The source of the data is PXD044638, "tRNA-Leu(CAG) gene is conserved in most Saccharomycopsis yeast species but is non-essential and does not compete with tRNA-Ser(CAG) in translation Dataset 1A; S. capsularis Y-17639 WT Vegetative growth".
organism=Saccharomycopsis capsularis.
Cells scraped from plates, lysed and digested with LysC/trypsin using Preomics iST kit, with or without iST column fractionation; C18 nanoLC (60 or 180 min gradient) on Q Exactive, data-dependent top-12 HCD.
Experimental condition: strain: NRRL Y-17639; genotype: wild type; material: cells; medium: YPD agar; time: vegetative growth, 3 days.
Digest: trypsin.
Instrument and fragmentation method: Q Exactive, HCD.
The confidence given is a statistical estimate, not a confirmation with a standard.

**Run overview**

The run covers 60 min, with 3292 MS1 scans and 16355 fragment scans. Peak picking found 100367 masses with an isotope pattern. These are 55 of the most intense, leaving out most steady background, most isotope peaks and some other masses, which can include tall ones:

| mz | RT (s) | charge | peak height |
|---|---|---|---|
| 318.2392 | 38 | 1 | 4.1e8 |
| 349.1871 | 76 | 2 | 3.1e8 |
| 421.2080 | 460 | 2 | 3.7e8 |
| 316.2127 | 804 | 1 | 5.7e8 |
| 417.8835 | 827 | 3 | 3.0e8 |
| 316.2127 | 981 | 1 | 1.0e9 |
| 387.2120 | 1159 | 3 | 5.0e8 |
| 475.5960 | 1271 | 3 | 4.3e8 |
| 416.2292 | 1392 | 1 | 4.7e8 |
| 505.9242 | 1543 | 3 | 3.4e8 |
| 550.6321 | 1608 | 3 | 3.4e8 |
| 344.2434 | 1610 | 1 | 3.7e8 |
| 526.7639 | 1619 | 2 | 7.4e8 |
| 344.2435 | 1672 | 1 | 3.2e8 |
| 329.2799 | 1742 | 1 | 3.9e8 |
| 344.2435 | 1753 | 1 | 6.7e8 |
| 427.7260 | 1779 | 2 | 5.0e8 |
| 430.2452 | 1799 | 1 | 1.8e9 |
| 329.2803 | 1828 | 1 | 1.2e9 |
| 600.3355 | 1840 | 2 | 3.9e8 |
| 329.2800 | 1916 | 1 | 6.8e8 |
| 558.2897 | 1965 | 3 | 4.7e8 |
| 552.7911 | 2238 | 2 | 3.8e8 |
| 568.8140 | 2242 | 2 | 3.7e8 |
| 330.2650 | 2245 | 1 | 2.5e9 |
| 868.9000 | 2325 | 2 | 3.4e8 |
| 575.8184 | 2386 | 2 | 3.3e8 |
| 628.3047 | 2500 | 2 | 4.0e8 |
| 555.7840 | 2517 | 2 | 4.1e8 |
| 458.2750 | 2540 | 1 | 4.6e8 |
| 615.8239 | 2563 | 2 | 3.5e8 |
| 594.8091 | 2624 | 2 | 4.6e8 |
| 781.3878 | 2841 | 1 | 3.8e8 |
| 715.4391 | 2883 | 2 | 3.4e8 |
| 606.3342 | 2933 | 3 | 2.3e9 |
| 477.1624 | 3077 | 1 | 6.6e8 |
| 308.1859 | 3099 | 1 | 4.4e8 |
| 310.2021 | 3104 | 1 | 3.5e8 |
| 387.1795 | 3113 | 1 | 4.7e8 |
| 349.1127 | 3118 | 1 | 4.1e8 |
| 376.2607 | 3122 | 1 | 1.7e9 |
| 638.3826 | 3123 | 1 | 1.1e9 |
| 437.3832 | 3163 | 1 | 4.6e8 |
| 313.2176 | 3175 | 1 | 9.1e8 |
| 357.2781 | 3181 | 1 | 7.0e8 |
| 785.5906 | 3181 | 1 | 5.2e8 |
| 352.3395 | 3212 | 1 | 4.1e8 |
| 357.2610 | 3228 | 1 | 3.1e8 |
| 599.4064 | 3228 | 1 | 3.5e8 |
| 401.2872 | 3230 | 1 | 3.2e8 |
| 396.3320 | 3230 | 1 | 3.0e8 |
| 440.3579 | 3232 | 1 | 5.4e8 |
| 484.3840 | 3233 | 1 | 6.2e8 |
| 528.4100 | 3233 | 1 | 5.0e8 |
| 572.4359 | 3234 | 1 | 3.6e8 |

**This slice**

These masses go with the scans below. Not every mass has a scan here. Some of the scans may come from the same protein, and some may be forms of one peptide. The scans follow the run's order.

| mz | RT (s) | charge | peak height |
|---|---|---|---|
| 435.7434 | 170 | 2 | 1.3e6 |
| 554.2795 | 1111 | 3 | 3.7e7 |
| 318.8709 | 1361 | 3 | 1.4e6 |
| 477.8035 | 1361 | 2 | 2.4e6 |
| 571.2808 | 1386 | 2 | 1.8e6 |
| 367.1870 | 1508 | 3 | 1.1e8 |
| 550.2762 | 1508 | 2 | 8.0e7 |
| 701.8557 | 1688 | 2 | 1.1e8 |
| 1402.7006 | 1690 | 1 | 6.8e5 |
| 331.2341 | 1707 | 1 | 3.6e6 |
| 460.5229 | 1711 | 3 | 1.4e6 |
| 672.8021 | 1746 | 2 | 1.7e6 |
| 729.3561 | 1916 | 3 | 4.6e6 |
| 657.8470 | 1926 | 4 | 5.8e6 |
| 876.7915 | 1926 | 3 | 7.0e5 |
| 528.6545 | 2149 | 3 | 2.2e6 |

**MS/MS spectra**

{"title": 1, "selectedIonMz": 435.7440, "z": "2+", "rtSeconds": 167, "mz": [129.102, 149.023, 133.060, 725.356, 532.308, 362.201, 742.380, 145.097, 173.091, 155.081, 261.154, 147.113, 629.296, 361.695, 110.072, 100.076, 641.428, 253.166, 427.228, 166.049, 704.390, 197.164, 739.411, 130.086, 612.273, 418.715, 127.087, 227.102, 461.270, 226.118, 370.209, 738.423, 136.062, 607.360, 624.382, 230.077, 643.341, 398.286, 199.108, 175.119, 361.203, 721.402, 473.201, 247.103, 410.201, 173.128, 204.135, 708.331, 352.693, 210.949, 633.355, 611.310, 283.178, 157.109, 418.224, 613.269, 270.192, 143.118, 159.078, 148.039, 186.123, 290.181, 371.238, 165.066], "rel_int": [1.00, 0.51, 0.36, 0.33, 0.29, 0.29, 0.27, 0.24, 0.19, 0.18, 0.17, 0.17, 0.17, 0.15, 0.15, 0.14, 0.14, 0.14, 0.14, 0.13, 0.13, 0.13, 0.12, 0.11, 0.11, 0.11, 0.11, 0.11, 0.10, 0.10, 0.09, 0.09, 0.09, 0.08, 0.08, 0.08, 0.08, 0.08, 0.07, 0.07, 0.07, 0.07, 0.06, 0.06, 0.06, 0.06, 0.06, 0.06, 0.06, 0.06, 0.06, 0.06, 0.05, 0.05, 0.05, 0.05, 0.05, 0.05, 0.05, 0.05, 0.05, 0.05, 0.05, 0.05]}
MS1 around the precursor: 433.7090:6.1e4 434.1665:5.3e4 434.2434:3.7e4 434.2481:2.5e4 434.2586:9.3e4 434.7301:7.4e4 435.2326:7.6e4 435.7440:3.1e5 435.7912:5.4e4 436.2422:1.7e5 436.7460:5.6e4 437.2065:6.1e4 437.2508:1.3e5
Proposed peptide: KLRPENN (confidence 0.98)
Explained peaks: [(133.060, "y1"), (725.356, "y6-NH3"), (742.380, "y6"), (629.296, "y5"), (427.228, "parent-NH3²⁺"), (612.273, "y5-NH3"), (738.423, "b6"), (607.360, "b5-NH3"), (624.382, "b5"), (230.077, "y2-NH3"), (398.286, "b3"), (361.203, "b6-NH3²⁺"), (721.402, "b6-NH3"), (473.201, "y4"), (247.103, "y2")]

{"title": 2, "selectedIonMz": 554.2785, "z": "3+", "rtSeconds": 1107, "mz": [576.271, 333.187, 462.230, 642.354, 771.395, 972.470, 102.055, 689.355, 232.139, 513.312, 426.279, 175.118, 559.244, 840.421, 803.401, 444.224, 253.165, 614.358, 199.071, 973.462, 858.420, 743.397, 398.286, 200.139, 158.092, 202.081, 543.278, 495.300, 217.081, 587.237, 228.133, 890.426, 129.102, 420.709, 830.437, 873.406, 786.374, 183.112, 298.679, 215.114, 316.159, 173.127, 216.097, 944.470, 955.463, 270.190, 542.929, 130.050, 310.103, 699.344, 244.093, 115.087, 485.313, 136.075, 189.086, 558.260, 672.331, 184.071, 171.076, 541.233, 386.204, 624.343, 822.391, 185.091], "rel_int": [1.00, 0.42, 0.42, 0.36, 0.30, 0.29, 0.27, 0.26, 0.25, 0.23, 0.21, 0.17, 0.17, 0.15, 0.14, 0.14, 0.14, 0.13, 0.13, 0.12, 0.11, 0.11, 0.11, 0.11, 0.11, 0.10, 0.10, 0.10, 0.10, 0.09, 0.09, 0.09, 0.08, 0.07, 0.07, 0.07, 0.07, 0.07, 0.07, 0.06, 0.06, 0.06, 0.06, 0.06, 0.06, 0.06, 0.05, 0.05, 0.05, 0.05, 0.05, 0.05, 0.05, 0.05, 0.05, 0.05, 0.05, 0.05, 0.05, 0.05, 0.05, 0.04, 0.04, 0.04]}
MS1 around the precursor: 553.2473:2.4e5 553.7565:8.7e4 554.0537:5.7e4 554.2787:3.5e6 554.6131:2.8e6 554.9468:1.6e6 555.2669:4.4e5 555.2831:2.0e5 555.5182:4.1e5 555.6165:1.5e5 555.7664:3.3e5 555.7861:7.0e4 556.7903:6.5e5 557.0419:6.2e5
Proposed peptide: IRGVSEESNLNETGR (confidence 0.99)
Explained peaks: [(576.271, "y5"), (333.187, "y3"), (462.230, "y4"), (642.354, "b6"), (771.395, "b7"), (972.470, "b9"), (102.055, "immonium E"), (689.355, "y6"), (232.139, "y2"), (513.312, "b5"), (426.279, "b4"), (175.118, "y1"), (559.244, "y5-NH3"), (840.421, "b8-H2O"), (803.401, "y7"), (444.224, "y4-H2O"), (253.165, "b2-NH3"), (614.358, "a6"), (199.071, "SE-H2O internal"), (858.420, "b8"), (743.397, "a7"), (398.286, "a4"), (200.139, "NL-CO internal"), (158.092, "y1-NH3"), (202.081, "SN internal"), (543.278, "b10²⁺"), (495.300, "b5-H2O"), (217.081, "SE internal"), (228.133, "NL internal"), (890.426, "y8"), (420.709, "b8-H2O²⁺"), (830.437, "a8"), (873.406, "y8-NH3"), (786.374, "y7-NH3"), (215.114, "y2-NH3"), (316.159, "y3-NH3"), (216.097, "NE-CO internal"), (944.470, "a9"), (270.190, "b2"), (244.093, "NE internal"), (485.313, "a5"), (189.086, "SE-CO internal"), (558.260, "y5-H2O"), (672.331, "y6-NH3"), (184.071, "SN-H2O internal"), (386.204, "b7²⁺"), (624.343, "b6-H2O")]

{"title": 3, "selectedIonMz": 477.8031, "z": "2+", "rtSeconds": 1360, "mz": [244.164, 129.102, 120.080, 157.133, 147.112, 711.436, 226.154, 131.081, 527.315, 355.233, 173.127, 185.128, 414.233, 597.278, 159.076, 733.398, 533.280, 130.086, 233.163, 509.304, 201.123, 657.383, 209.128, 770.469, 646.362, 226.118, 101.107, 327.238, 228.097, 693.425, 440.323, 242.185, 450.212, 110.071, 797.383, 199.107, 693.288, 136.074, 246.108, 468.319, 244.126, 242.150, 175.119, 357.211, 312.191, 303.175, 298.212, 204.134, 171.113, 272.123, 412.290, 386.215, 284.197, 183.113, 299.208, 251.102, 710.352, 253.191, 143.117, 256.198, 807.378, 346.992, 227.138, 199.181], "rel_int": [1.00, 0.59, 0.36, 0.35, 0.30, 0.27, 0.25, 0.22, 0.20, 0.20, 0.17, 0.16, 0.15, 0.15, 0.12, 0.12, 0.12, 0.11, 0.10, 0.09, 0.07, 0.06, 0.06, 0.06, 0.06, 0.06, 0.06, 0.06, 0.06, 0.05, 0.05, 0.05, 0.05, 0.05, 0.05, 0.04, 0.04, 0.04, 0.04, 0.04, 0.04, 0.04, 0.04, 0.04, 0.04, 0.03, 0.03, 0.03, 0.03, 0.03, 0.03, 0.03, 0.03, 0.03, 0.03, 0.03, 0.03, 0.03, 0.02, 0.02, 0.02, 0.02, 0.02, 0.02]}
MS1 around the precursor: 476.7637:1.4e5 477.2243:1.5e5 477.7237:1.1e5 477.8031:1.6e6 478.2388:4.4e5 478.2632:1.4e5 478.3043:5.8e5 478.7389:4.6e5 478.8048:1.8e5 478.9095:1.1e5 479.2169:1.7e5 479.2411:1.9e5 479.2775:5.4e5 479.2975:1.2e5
Proposed peptide: AILGIKDPK (confidence 0.98)
Explained peaks: [(244.164, "y2"), (129.102, "y1-H2O"), (157.133, "a2"), (147.112, "y1"), (711.436, "b7"), (226.154, "y2-H2O"), (355.233, "b4"), (185.128, "b2"), (414.233, "GIKD internal"), (130.086, "y1-NH3"), (657.383, "y6"), (770.469, "y7"), (101.107, "immonium K"), (327.238, "a4"), (693.425, "b7-H2O"), (440.323, "a5"), (468.319, "b5"), (357.211, "IKD internal"), (298.212, "b3"), (412.290, "LGIK internal"), (284.197, "ILG internal"), (299.208, "GIK internal"), (227.138, "y2-NH3")]

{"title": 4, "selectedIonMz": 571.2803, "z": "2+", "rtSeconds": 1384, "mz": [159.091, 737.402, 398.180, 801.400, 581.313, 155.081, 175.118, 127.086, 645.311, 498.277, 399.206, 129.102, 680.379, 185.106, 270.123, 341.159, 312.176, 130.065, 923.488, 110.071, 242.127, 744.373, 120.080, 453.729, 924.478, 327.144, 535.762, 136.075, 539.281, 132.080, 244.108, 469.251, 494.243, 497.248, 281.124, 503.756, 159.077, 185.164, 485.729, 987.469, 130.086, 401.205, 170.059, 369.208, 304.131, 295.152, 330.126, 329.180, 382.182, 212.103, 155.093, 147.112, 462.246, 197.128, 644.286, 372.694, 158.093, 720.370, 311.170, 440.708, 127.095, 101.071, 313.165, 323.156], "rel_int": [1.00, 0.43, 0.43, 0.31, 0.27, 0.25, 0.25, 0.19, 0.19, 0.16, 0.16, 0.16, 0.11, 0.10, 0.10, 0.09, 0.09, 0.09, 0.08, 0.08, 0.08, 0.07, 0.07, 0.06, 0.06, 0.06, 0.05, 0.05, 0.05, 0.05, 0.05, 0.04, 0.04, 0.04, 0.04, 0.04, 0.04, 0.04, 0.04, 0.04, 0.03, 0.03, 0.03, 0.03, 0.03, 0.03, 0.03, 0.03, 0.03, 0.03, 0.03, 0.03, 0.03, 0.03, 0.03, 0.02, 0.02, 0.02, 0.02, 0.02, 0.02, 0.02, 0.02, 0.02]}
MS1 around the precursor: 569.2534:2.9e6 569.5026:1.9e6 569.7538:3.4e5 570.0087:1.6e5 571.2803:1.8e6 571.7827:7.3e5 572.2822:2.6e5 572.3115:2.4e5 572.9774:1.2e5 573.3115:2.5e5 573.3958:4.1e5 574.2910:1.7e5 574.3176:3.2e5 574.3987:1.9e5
Proposed peptide: (+26)-AGWGVM(ox)VSHR (confidence 0.85)
Explained peaks: [(159.091, "immonium W"), (737.402, "y7-CH4SO"), (398.180, "b4"), (801.400, "y7"), (581.313, "y5-CH4SO"), (155.081, "b2"), (175.118, "y1"), (127.086, "a2"), (645.311, "y5"), (498.277, "y4"), (399.206, "y3"), (680.379, "y6-CH4SO"), (341.159, "b3"), (312.176, "y2"), (110.071, "immonium H"), (744.373, "y6"), (539.281, "parent-CH4SO²⁺"), (244.108, "GW internal"), (469.251, "a5"), (494.243, "y8²⁺"), (497.248, "b5"), (485.729, "y8-NH3²⁺"), (401.205, "y7²⁺"), (304.131, "GVM(ox) internal"), (295.152, "y2-NH3"), (382.182, "y3-NH3"), (462.246, "y8-CH4SO²⁺"), (644.286, "b6"), (372.694, "y6²⁺"), (158.093, "y1-NH3"), (313.165, "a3"), (323.156, "y5²⁺")]

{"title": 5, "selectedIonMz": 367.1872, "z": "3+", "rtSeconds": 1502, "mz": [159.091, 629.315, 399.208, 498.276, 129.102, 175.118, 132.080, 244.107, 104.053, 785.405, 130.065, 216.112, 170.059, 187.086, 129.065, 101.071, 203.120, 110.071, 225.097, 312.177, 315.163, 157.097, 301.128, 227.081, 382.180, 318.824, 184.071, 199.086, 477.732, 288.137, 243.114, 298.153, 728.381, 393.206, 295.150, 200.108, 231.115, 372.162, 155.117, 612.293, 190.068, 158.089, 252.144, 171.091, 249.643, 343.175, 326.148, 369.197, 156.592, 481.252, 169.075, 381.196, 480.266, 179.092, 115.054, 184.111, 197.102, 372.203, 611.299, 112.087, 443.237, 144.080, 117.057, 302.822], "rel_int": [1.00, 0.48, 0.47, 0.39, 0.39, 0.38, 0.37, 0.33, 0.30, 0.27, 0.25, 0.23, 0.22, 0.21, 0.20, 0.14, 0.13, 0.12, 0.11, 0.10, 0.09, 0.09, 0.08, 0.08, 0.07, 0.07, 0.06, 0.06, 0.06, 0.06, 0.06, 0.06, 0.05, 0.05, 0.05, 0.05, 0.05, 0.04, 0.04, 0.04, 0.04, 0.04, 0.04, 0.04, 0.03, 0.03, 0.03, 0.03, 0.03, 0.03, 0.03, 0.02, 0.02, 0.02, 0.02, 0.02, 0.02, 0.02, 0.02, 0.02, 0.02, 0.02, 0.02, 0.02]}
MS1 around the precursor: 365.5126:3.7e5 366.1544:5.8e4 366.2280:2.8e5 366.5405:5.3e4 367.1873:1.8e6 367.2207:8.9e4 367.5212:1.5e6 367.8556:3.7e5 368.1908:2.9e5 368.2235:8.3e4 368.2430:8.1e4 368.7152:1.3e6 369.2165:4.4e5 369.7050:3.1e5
Against scan 4, this peptide measures about 42.01 Da lighter. The peaks in common include that scan's y1, y2, y3 and y4.
Proposed peptide: AGWGVMVSHR (confidence 0.99)
Explained peaks: [(159.091, "immonium W"), (629.315, "y5"), (399.208, "y3"), (498.276, "y4"), (129.102, "GV-CO internal"), (175.118, "y1"), (244.107, "GW internal"), (104.053, "immonium M"), (785.405, "y7"), (216.112, "GW-CO internal"), (129.065, "b2"), (101.071, "a2"), (203.120, "VM-CO internal"), (110.071, "immonium H"), (225.097, "SH internal"), (312.177, "y2"), (315.163, "y5²⁺"), (157.097, "GV internal"), (301.128, "GWG internal"), (382.180, "y3-NH3"), (477.732, "y8-NH3²⁺"), (288.137, "GVM internal"), (728.381, "y6"), (393.206, "y7²⁺"), (295.150, "y2-NH3"), (200.108, "y3²⁺"), (231.115, "VM internal"), (372.162, "b4"), (612.293, "y5-NH3"), (249.643, "y4²⁺"), (343.175, "WGV internal"), (156.592, "y2²⁺"), (481.252, "y4-NH3"), (381.196, "y3-H2O"), (480.266, "y4-H2O"), (197.102, "SH-CO internal"), (112.087, "immonium R-NH3")]

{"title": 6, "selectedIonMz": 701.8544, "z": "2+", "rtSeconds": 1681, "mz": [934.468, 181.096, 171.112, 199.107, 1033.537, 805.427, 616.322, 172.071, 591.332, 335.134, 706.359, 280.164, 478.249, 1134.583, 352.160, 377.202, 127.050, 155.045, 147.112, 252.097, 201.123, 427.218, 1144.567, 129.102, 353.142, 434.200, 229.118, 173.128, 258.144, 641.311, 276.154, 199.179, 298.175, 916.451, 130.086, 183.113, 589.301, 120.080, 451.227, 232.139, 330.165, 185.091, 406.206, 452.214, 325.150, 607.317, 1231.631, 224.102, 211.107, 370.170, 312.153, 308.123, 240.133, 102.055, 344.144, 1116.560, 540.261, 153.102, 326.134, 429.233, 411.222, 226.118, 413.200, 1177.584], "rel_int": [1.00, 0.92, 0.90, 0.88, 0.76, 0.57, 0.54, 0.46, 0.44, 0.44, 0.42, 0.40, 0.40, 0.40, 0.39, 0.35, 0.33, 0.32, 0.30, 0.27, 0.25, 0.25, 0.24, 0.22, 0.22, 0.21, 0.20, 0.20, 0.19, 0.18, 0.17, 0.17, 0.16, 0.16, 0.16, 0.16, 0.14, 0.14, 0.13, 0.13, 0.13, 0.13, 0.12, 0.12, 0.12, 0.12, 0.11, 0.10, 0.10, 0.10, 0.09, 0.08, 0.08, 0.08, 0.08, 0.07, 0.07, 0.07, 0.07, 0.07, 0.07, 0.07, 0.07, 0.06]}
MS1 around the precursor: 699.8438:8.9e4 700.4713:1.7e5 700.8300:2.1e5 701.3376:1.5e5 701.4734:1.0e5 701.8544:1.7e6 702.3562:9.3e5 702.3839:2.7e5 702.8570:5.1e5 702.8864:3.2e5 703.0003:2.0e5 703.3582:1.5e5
Proposed peptide: GNPTVEVDLTTEK (confidence 0.99)
Explained peaks: [(934.468, "y8"), (181.096, "PT-H2O internal"), (171.112, "PT-CO internal"), (199.107, "PT internal"), (1033.537, "y9"), (805.427, "y7"), (616.322, "y11²⁺"), (172.071, "b2"), (591.332, "y5"), (706.359, "y6"), (280.164, "PTV-H2O internal"), (478.249, "y4"), (1134.583, "y10"), (352.160, "b4-H2O"), (377.202, "y3"), (155.045, "b2-NH3"), (147.112, "y1"), (252.097, "b3-NH3"), (201.123, "TV internal"), (427.218, "PTVE internal"), (129.102, "y1-H2O"), (353.142, "b4-NH3"), (229.118, "VE internal"), (173.128, "TV-CO internal"), (258.144, "y2-H2O"), (641.311, "PTVEVD internal"), (276.154, "y2"), (298.175, "PTV internal"), (916.451, "y8-H2O"), (130.086, "y1-NH3"), (183.113, "TV-H2O internal"), (451.227, "b5-H2O"), (330.165, "TVE internal"), (452.214, "b5-NH3"), (607.317, "y11-H2O²⁺"), (1231.631, "y11"), (211.107, "VE-H2O internal"), (370.170, "b4"), (312.153, "TVE-H2O internal"), (102.055, "immonium E"), (344.144, "EVD internal"), (326.134, "EVD-H2O internal"), (429.233, "TVEV internal")]

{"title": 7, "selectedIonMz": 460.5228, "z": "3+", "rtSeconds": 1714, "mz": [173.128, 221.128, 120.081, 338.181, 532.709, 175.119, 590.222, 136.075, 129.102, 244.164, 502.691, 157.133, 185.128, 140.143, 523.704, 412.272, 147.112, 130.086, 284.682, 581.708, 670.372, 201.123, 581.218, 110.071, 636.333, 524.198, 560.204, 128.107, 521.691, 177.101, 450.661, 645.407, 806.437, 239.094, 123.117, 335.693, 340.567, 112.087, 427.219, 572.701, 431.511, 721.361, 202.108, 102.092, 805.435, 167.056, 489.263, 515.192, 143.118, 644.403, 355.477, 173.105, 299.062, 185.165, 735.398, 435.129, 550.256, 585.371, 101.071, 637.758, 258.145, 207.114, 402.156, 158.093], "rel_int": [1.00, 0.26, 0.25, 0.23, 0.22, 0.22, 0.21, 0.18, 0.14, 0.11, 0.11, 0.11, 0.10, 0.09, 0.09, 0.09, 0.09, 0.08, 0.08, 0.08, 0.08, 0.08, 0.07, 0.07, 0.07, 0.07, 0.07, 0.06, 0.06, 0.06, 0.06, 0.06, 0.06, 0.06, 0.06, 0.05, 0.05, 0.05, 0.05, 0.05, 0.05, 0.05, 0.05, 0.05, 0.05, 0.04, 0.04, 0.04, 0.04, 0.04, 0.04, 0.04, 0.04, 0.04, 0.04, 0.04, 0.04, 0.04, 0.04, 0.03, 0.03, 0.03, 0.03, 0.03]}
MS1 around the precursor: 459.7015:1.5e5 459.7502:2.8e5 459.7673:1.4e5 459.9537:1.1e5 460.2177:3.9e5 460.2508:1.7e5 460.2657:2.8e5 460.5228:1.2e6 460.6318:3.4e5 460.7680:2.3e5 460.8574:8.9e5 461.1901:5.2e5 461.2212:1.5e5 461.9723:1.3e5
Proposed peptide: SLDFNSQPDYR plus a calcium ion in place of two protons (+37.947 Da), site not determined (confidence 0.90)
Explained peaks: [(173.128, "a2"), (120.081, "immonium F"), (338.181, "y2"), (532.709, "y8²⁺"), (175.119, "y1"), (590.222, "y9²⁺"), (136.075, "immonium Y"), (523.704, "y8-H2O²⁺"), (581.708, "y9-NH3²⁺"), (201.123, "b2"), (581.218, "y9-H2O²⁺"), (524.198, "y8-NH3²⁺"), (450.661, "y7-NH3²⁺"), (112.087, "immonium R-NH3"), (431.511, "y10³⁺"), (355.477, "y8³⁺"), (101.071, "immonium Q"), (637.758, "y10-H2O²⁺"), (402.156, "y6²⁺"), (158.093, "y1-NH3")]

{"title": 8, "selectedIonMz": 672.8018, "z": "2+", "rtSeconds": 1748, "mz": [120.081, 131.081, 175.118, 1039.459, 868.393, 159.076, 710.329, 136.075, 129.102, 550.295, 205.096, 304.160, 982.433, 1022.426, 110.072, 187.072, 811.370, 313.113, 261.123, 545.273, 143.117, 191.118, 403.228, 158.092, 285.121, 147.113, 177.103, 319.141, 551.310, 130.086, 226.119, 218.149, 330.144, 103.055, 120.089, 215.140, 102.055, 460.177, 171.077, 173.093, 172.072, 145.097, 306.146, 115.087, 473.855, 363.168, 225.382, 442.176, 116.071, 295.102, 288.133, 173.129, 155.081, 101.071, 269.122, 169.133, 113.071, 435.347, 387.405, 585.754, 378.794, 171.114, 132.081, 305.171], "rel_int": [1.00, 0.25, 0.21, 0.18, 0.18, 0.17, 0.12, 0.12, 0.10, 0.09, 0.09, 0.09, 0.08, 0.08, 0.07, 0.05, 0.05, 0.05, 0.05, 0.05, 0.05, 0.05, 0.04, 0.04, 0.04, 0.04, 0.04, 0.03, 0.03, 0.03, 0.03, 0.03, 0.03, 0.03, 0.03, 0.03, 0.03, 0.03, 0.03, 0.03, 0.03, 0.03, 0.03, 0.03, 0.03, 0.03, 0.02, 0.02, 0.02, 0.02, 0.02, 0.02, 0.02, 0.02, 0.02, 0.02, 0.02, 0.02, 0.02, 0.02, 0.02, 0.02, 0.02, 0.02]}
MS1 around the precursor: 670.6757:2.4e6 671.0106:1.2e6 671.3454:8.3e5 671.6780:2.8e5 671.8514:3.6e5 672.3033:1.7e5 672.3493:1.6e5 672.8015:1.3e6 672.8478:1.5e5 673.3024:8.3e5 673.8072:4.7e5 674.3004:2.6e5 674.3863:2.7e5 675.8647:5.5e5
Proposed peptide: SAFGNGTC(cam)FVER (confidence 0.99)
Explained peaks: [(120.081, "immonium F"), (131.081, "a2"), (175.118, "y1"), (1039.459, "y9"), (868.393, "y7"), (159.076, "b2"), (710.329, "y5"), (550.295, "y4"), (205.096, "FG internal"), (304.160, "y2"), (982.433, "y8"), (1022.426, "y9-NH3"), (811.370, "y6"), (403.228, "y3"), (158.092, "y1-NH3"), (177.103, "FG-CO internal"), (319.141, "FGN internal"), (102.055, "immonium E"), (460.177, "b5-NH3"), (172.072, "GN internal"), (306.146, "b3"), (363.168, "b4"), (288.133, "b3-H2O")]

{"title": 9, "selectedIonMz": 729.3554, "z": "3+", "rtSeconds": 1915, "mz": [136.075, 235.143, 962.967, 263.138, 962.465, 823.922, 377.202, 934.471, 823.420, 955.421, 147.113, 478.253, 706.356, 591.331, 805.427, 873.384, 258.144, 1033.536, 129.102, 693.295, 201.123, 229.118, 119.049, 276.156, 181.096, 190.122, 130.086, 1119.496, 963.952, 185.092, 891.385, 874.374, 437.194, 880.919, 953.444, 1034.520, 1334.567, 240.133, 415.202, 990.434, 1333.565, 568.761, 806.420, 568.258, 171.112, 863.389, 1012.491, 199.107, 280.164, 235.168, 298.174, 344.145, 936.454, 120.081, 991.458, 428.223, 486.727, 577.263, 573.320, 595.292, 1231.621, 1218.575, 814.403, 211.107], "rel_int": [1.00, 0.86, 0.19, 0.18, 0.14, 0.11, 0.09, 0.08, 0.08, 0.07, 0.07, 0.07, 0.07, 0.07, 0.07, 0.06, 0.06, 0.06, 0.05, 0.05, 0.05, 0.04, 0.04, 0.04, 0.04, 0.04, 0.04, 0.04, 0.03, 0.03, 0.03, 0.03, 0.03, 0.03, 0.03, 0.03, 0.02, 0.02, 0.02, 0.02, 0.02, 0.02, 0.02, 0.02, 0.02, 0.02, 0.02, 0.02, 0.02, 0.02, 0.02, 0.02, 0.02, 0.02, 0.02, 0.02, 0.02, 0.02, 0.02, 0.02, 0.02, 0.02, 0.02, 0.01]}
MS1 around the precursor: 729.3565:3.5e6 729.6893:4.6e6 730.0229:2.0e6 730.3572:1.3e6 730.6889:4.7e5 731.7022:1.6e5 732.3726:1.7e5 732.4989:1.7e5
Against scan 6, the neutral mass is about 783.35 Da heavier. Recurring here: scan 6's y2, y3, y4, y5, y6, y7, y8 and y9. Shifted by that mass: scan 6's b2 to 955.421 (b8 here).
Proposed peptide: YVYDSRGNPTVEVDLTTEK (confidence 0.99)
Explained peaks: [(136.075, "immonium Y"), (235.143, "a2"), (962.967, "y17²⁺ isotope"), (263.138, "b2"), (962.465, "y17²⁺"), (823.922, "y15²⁺ isotope"), (377.202, "y3"), (934.471, "y8"), (823.420, "y15²⁺"), (955.421, "b8"), (147.113, "y1"), (478.253, "y4"), (706.356, "y6"), (591.331, "y5"), (805.427, "y7"), (258.144, "y2-H2O"), (1033.536, "y9"), (129.102, "y1-H2O"), (201.123, "TV internal"), (229.118, "VE internal"), (276.156, "y2"), (181.096, "PT-H2O internal"), (130.086, "y1-NH3"), (415.202, "SRGN internal"), (568.761, "b10-H2O²⁺ isotope"), (568.258, "b10-H2O²⁺"), (171.112, "PT-CO internal"), (199.107, "PT internal"), (280.164, "PTV-H2O internal"), (298.174, "PTV internal"), (344.145, "EVD internal"), (577.263, "b10²⁺"), (573.320, "y5-H2O"), (211.107, "VE-H2O internal")]

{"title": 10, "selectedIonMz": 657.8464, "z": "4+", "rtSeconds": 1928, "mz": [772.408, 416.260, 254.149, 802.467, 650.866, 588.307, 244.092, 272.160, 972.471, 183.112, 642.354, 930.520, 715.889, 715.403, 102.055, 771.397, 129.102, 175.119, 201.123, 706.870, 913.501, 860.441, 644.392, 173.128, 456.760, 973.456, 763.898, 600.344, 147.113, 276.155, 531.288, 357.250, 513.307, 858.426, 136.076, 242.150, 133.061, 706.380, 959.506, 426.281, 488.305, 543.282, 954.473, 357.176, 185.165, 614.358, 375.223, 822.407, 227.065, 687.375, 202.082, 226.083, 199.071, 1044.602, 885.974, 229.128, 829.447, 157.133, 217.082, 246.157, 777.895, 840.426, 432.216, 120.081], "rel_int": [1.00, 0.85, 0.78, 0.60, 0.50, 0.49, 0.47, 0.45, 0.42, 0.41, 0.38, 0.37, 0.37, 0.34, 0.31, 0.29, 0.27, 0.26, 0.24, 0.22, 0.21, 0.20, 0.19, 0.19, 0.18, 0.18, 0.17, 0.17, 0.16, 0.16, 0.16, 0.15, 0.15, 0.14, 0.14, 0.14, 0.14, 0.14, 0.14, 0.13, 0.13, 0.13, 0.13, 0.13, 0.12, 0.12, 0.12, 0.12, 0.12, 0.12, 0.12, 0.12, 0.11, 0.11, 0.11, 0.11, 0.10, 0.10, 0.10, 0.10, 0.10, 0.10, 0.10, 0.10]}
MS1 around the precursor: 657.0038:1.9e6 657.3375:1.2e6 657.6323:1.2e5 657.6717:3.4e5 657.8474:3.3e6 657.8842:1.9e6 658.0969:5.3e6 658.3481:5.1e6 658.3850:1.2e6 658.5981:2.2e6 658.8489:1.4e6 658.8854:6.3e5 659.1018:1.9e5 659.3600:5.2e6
Compared with scan 2, this peptide measures about 967.54 Da heavier. The peaks in common include that scan's b4, b5, b6, b7, b8, b9, b10²⁺ and y1.
Proposed peptide: IRGVSEESNLNETGRVLSVGDGIAR (confidence 0.99)
Explained peaks: [(772.408, "y15²⁺"), (416.260, "y4"), (650.866, "y13²⁺"), (588.307, "y6"), (972.471, "b9"), (183.112, "LS-H2O internal"), (642.354, "b6"), (102.055, "immonium E"), (771.397, "b7"), (175.119, "y1"), (201.123, "LS internal"), (706.870, "y14-NH3²⁺"), (173.128, "LS-CO internal"), (763.898, "y15-NH3²⁺"), (600.344, "y12²⁺"), (531.288, "y5"), (513.307, "b5"), (858.426, "b8"), (242.150, "GIA internal"), (706.380, "y14-H2O²⁺"), (426.281, "b4"), (543.282, "b10²⁺"), (954.473, "b9-H2O"), (614.358, "a6"), (687.375, "y7"), (202.082, "SN internal"), (199.071, "SE-H2O internal"), (885.974, "y17²⁺"), (229.128, "y2-NH3"), (217.082, "SE internal"), (246.157, "y2"), (840.426, "b8-H2O")]
Looks chimeric with: DQIVDLTVGNNK/2 at m/z 658.34, with y1 147.113, b2 244.092, b3 357.176, y4 432.216, y8 860.441, y9 959.506

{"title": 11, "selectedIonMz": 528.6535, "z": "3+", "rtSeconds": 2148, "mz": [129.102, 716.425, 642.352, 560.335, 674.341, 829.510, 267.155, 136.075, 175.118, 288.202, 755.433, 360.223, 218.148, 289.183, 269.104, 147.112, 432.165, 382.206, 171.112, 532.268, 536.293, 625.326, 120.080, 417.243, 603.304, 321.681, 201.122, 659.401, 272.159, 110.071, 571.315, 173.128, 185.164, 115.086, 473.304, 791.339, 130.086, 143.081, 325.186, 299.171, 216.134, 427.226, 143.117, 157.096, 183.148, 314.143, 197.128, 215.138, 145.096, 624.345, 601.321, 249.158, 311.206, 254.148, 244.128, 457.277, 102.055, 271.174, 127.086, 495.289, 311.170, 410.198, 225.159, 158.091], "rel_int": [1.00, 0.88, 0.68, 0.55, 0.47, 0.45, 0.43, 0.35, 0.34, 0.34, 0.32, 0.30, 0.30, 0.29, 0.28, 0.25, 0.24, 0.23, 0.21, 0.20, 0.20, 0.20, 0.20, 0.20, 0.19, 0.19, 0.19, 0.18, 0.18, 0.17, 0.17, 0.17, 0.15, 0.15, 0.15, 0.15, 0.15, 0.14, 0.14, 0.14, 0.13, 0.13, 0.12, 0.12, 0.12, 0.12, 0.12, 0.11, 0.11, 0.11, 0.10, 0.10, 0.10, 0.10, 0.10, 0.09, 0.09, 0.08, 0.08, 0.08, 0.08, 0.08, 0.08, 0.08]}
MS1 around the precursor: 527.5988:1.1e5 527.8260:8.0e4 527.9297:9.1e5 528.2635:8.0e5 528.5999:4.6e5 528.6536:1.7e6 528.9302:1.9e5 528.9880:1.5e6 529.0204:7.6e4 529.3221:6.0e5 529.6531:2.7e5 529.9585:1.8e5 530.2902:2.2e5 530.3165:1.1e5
Proposed peptide: SKLGANAILGVSLAAAK (confidence 0.99)
Explained peaks: [(129.102, "y1-H2O"), (716.425, "y8"), (642.352, "b7"), (560.335, "y6"), (829.510, "y9"), (755.433, "b8"), (360.223, "y4"), (218.148, "y2"), (289.183, "y3"), (147.112, "y1"), (171.112, "LG internal"), (625.326, "b7-NH3"), (321.681, "b7²⁺"), (201.122, "y2-NH3"), (659.401, "y7"), (272.159, "y3-NH3"), (571.315, "b6"), (115.086, "AA-CO internal"), (473.304, "y5"), (130.086, "y1-NH3"), (143.081, "AA internal"), (299.171, "NAI internal"), (216.134, "b2"), (143.117, "LG-CO internal"), (157.096, "GV internal"), (314.143, "GANA internal"), (145.096, "y3²⁺"), (624.345, "b7-H2O"), (311.206, "b3-H2O"), (244.128, "GVS internal"), (457.277, "b5"), (271.174, "y3-H2O")]

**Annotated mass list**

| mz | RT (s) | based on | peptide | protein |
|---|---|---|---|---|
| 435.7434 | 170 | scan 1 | KLRPENN | Ketol-acid reductoisomerase, mitochondrial (A0AAV5QJB1) |
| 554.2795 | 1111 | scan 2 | IRGVSEESNLNETGR | ATP synthase subunit alpha (A0AAV5QDC8) |
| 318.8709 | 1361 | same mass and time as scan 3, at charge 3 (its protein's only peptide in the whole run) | AILGIKDPK | Cytochrome c oxidase subunit VII (A0AAV5QEA0) (rests on one peptide) |
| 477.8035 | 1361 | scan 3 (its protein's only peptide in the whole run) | AILGIKDPK | Cytochrome c oxidase subunit VII (A0AAV5QEA0) (rests on one peptide) |
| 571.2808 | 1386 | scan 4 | (+26)-AGWGVM(ox)VSHR | phosphopyruvate hydratase (A0AAV5QIS0) |
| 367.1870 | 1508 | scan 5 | AGWGVMVSHR | phosphopyruvate hydratase (A0AAV5QIS0) |
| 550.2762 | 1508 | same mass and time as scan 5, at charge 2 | AGWGVMVSHR | phosphopyruvate hydratase (A0AAV5QIS0) |
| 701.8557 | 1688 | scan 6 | GNPTVEVDLTTEK | phosphopyruvate hydratase (A0AAV5QIS0) |
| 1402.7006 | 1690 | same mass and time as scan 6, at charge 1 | GNPTVEVDLTTEK | phosphopyruvate hydratase (A0AAV5QIS0) |
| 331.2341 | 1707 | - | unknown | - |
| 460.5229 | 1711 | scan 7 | SLDFNSQPDYR plus a calcium ion in place of two protons (+37.947 Da), site not determined | Ketol-acid reductoisomerase, mitochondrial (A0AAV5QJB1) |
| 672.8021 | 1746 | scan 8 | SAFGNGTC(cam)FVER | Pyruvate carboxylase (A0AAV5QSU1) |
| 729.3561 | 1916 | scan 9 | YVYDSRGNPTVEVDLTTEK | phosphopyruvate hydratase (A0AAV5QIS0) |
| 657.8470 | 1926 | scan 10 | IRGVSEESNLNETGRVLSVGDGIAR | ATP synthase subunit alpha (A0AAV5QDC8) |
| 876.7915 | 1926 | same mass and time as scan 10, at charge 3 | IRGVSEESNLNETGRVLSVGDGIAR | ATP synthase subunit alpha (A0AAV5QDC8) |
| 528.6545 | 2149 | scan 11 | SKLGANAILGVSLAAAK | phosphopyruvate hydratase (A0AAV5QIS0) |

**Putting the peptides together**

- Scans 1 and 7: 2 peptides of Ketol-acid reductoisomerase, mitochondrial (DASC09_019000, A0AAV5QJB1, Saccharomycopsis crataegensis). These scans cover residues 359-369 and 393-399 of its 399 residues.
- Scans 2 and 10: 2 peptides of ATP synthase subunit alpha (DASC09_000490, A0AAV5QDC8, Saccharomycopsis crataegensis). These scans cover residues 56-80 of its 548 residues.
- Scans 4, 5, 6, 9 and 11: 4 peptides of phosphopyruvate hydratase (DASC09_020680, A0AAV5QIS0, Saccharomycopsis crataegensis). These scans cover residues 10-28, 104-120 and 365-374 of its 436 residues.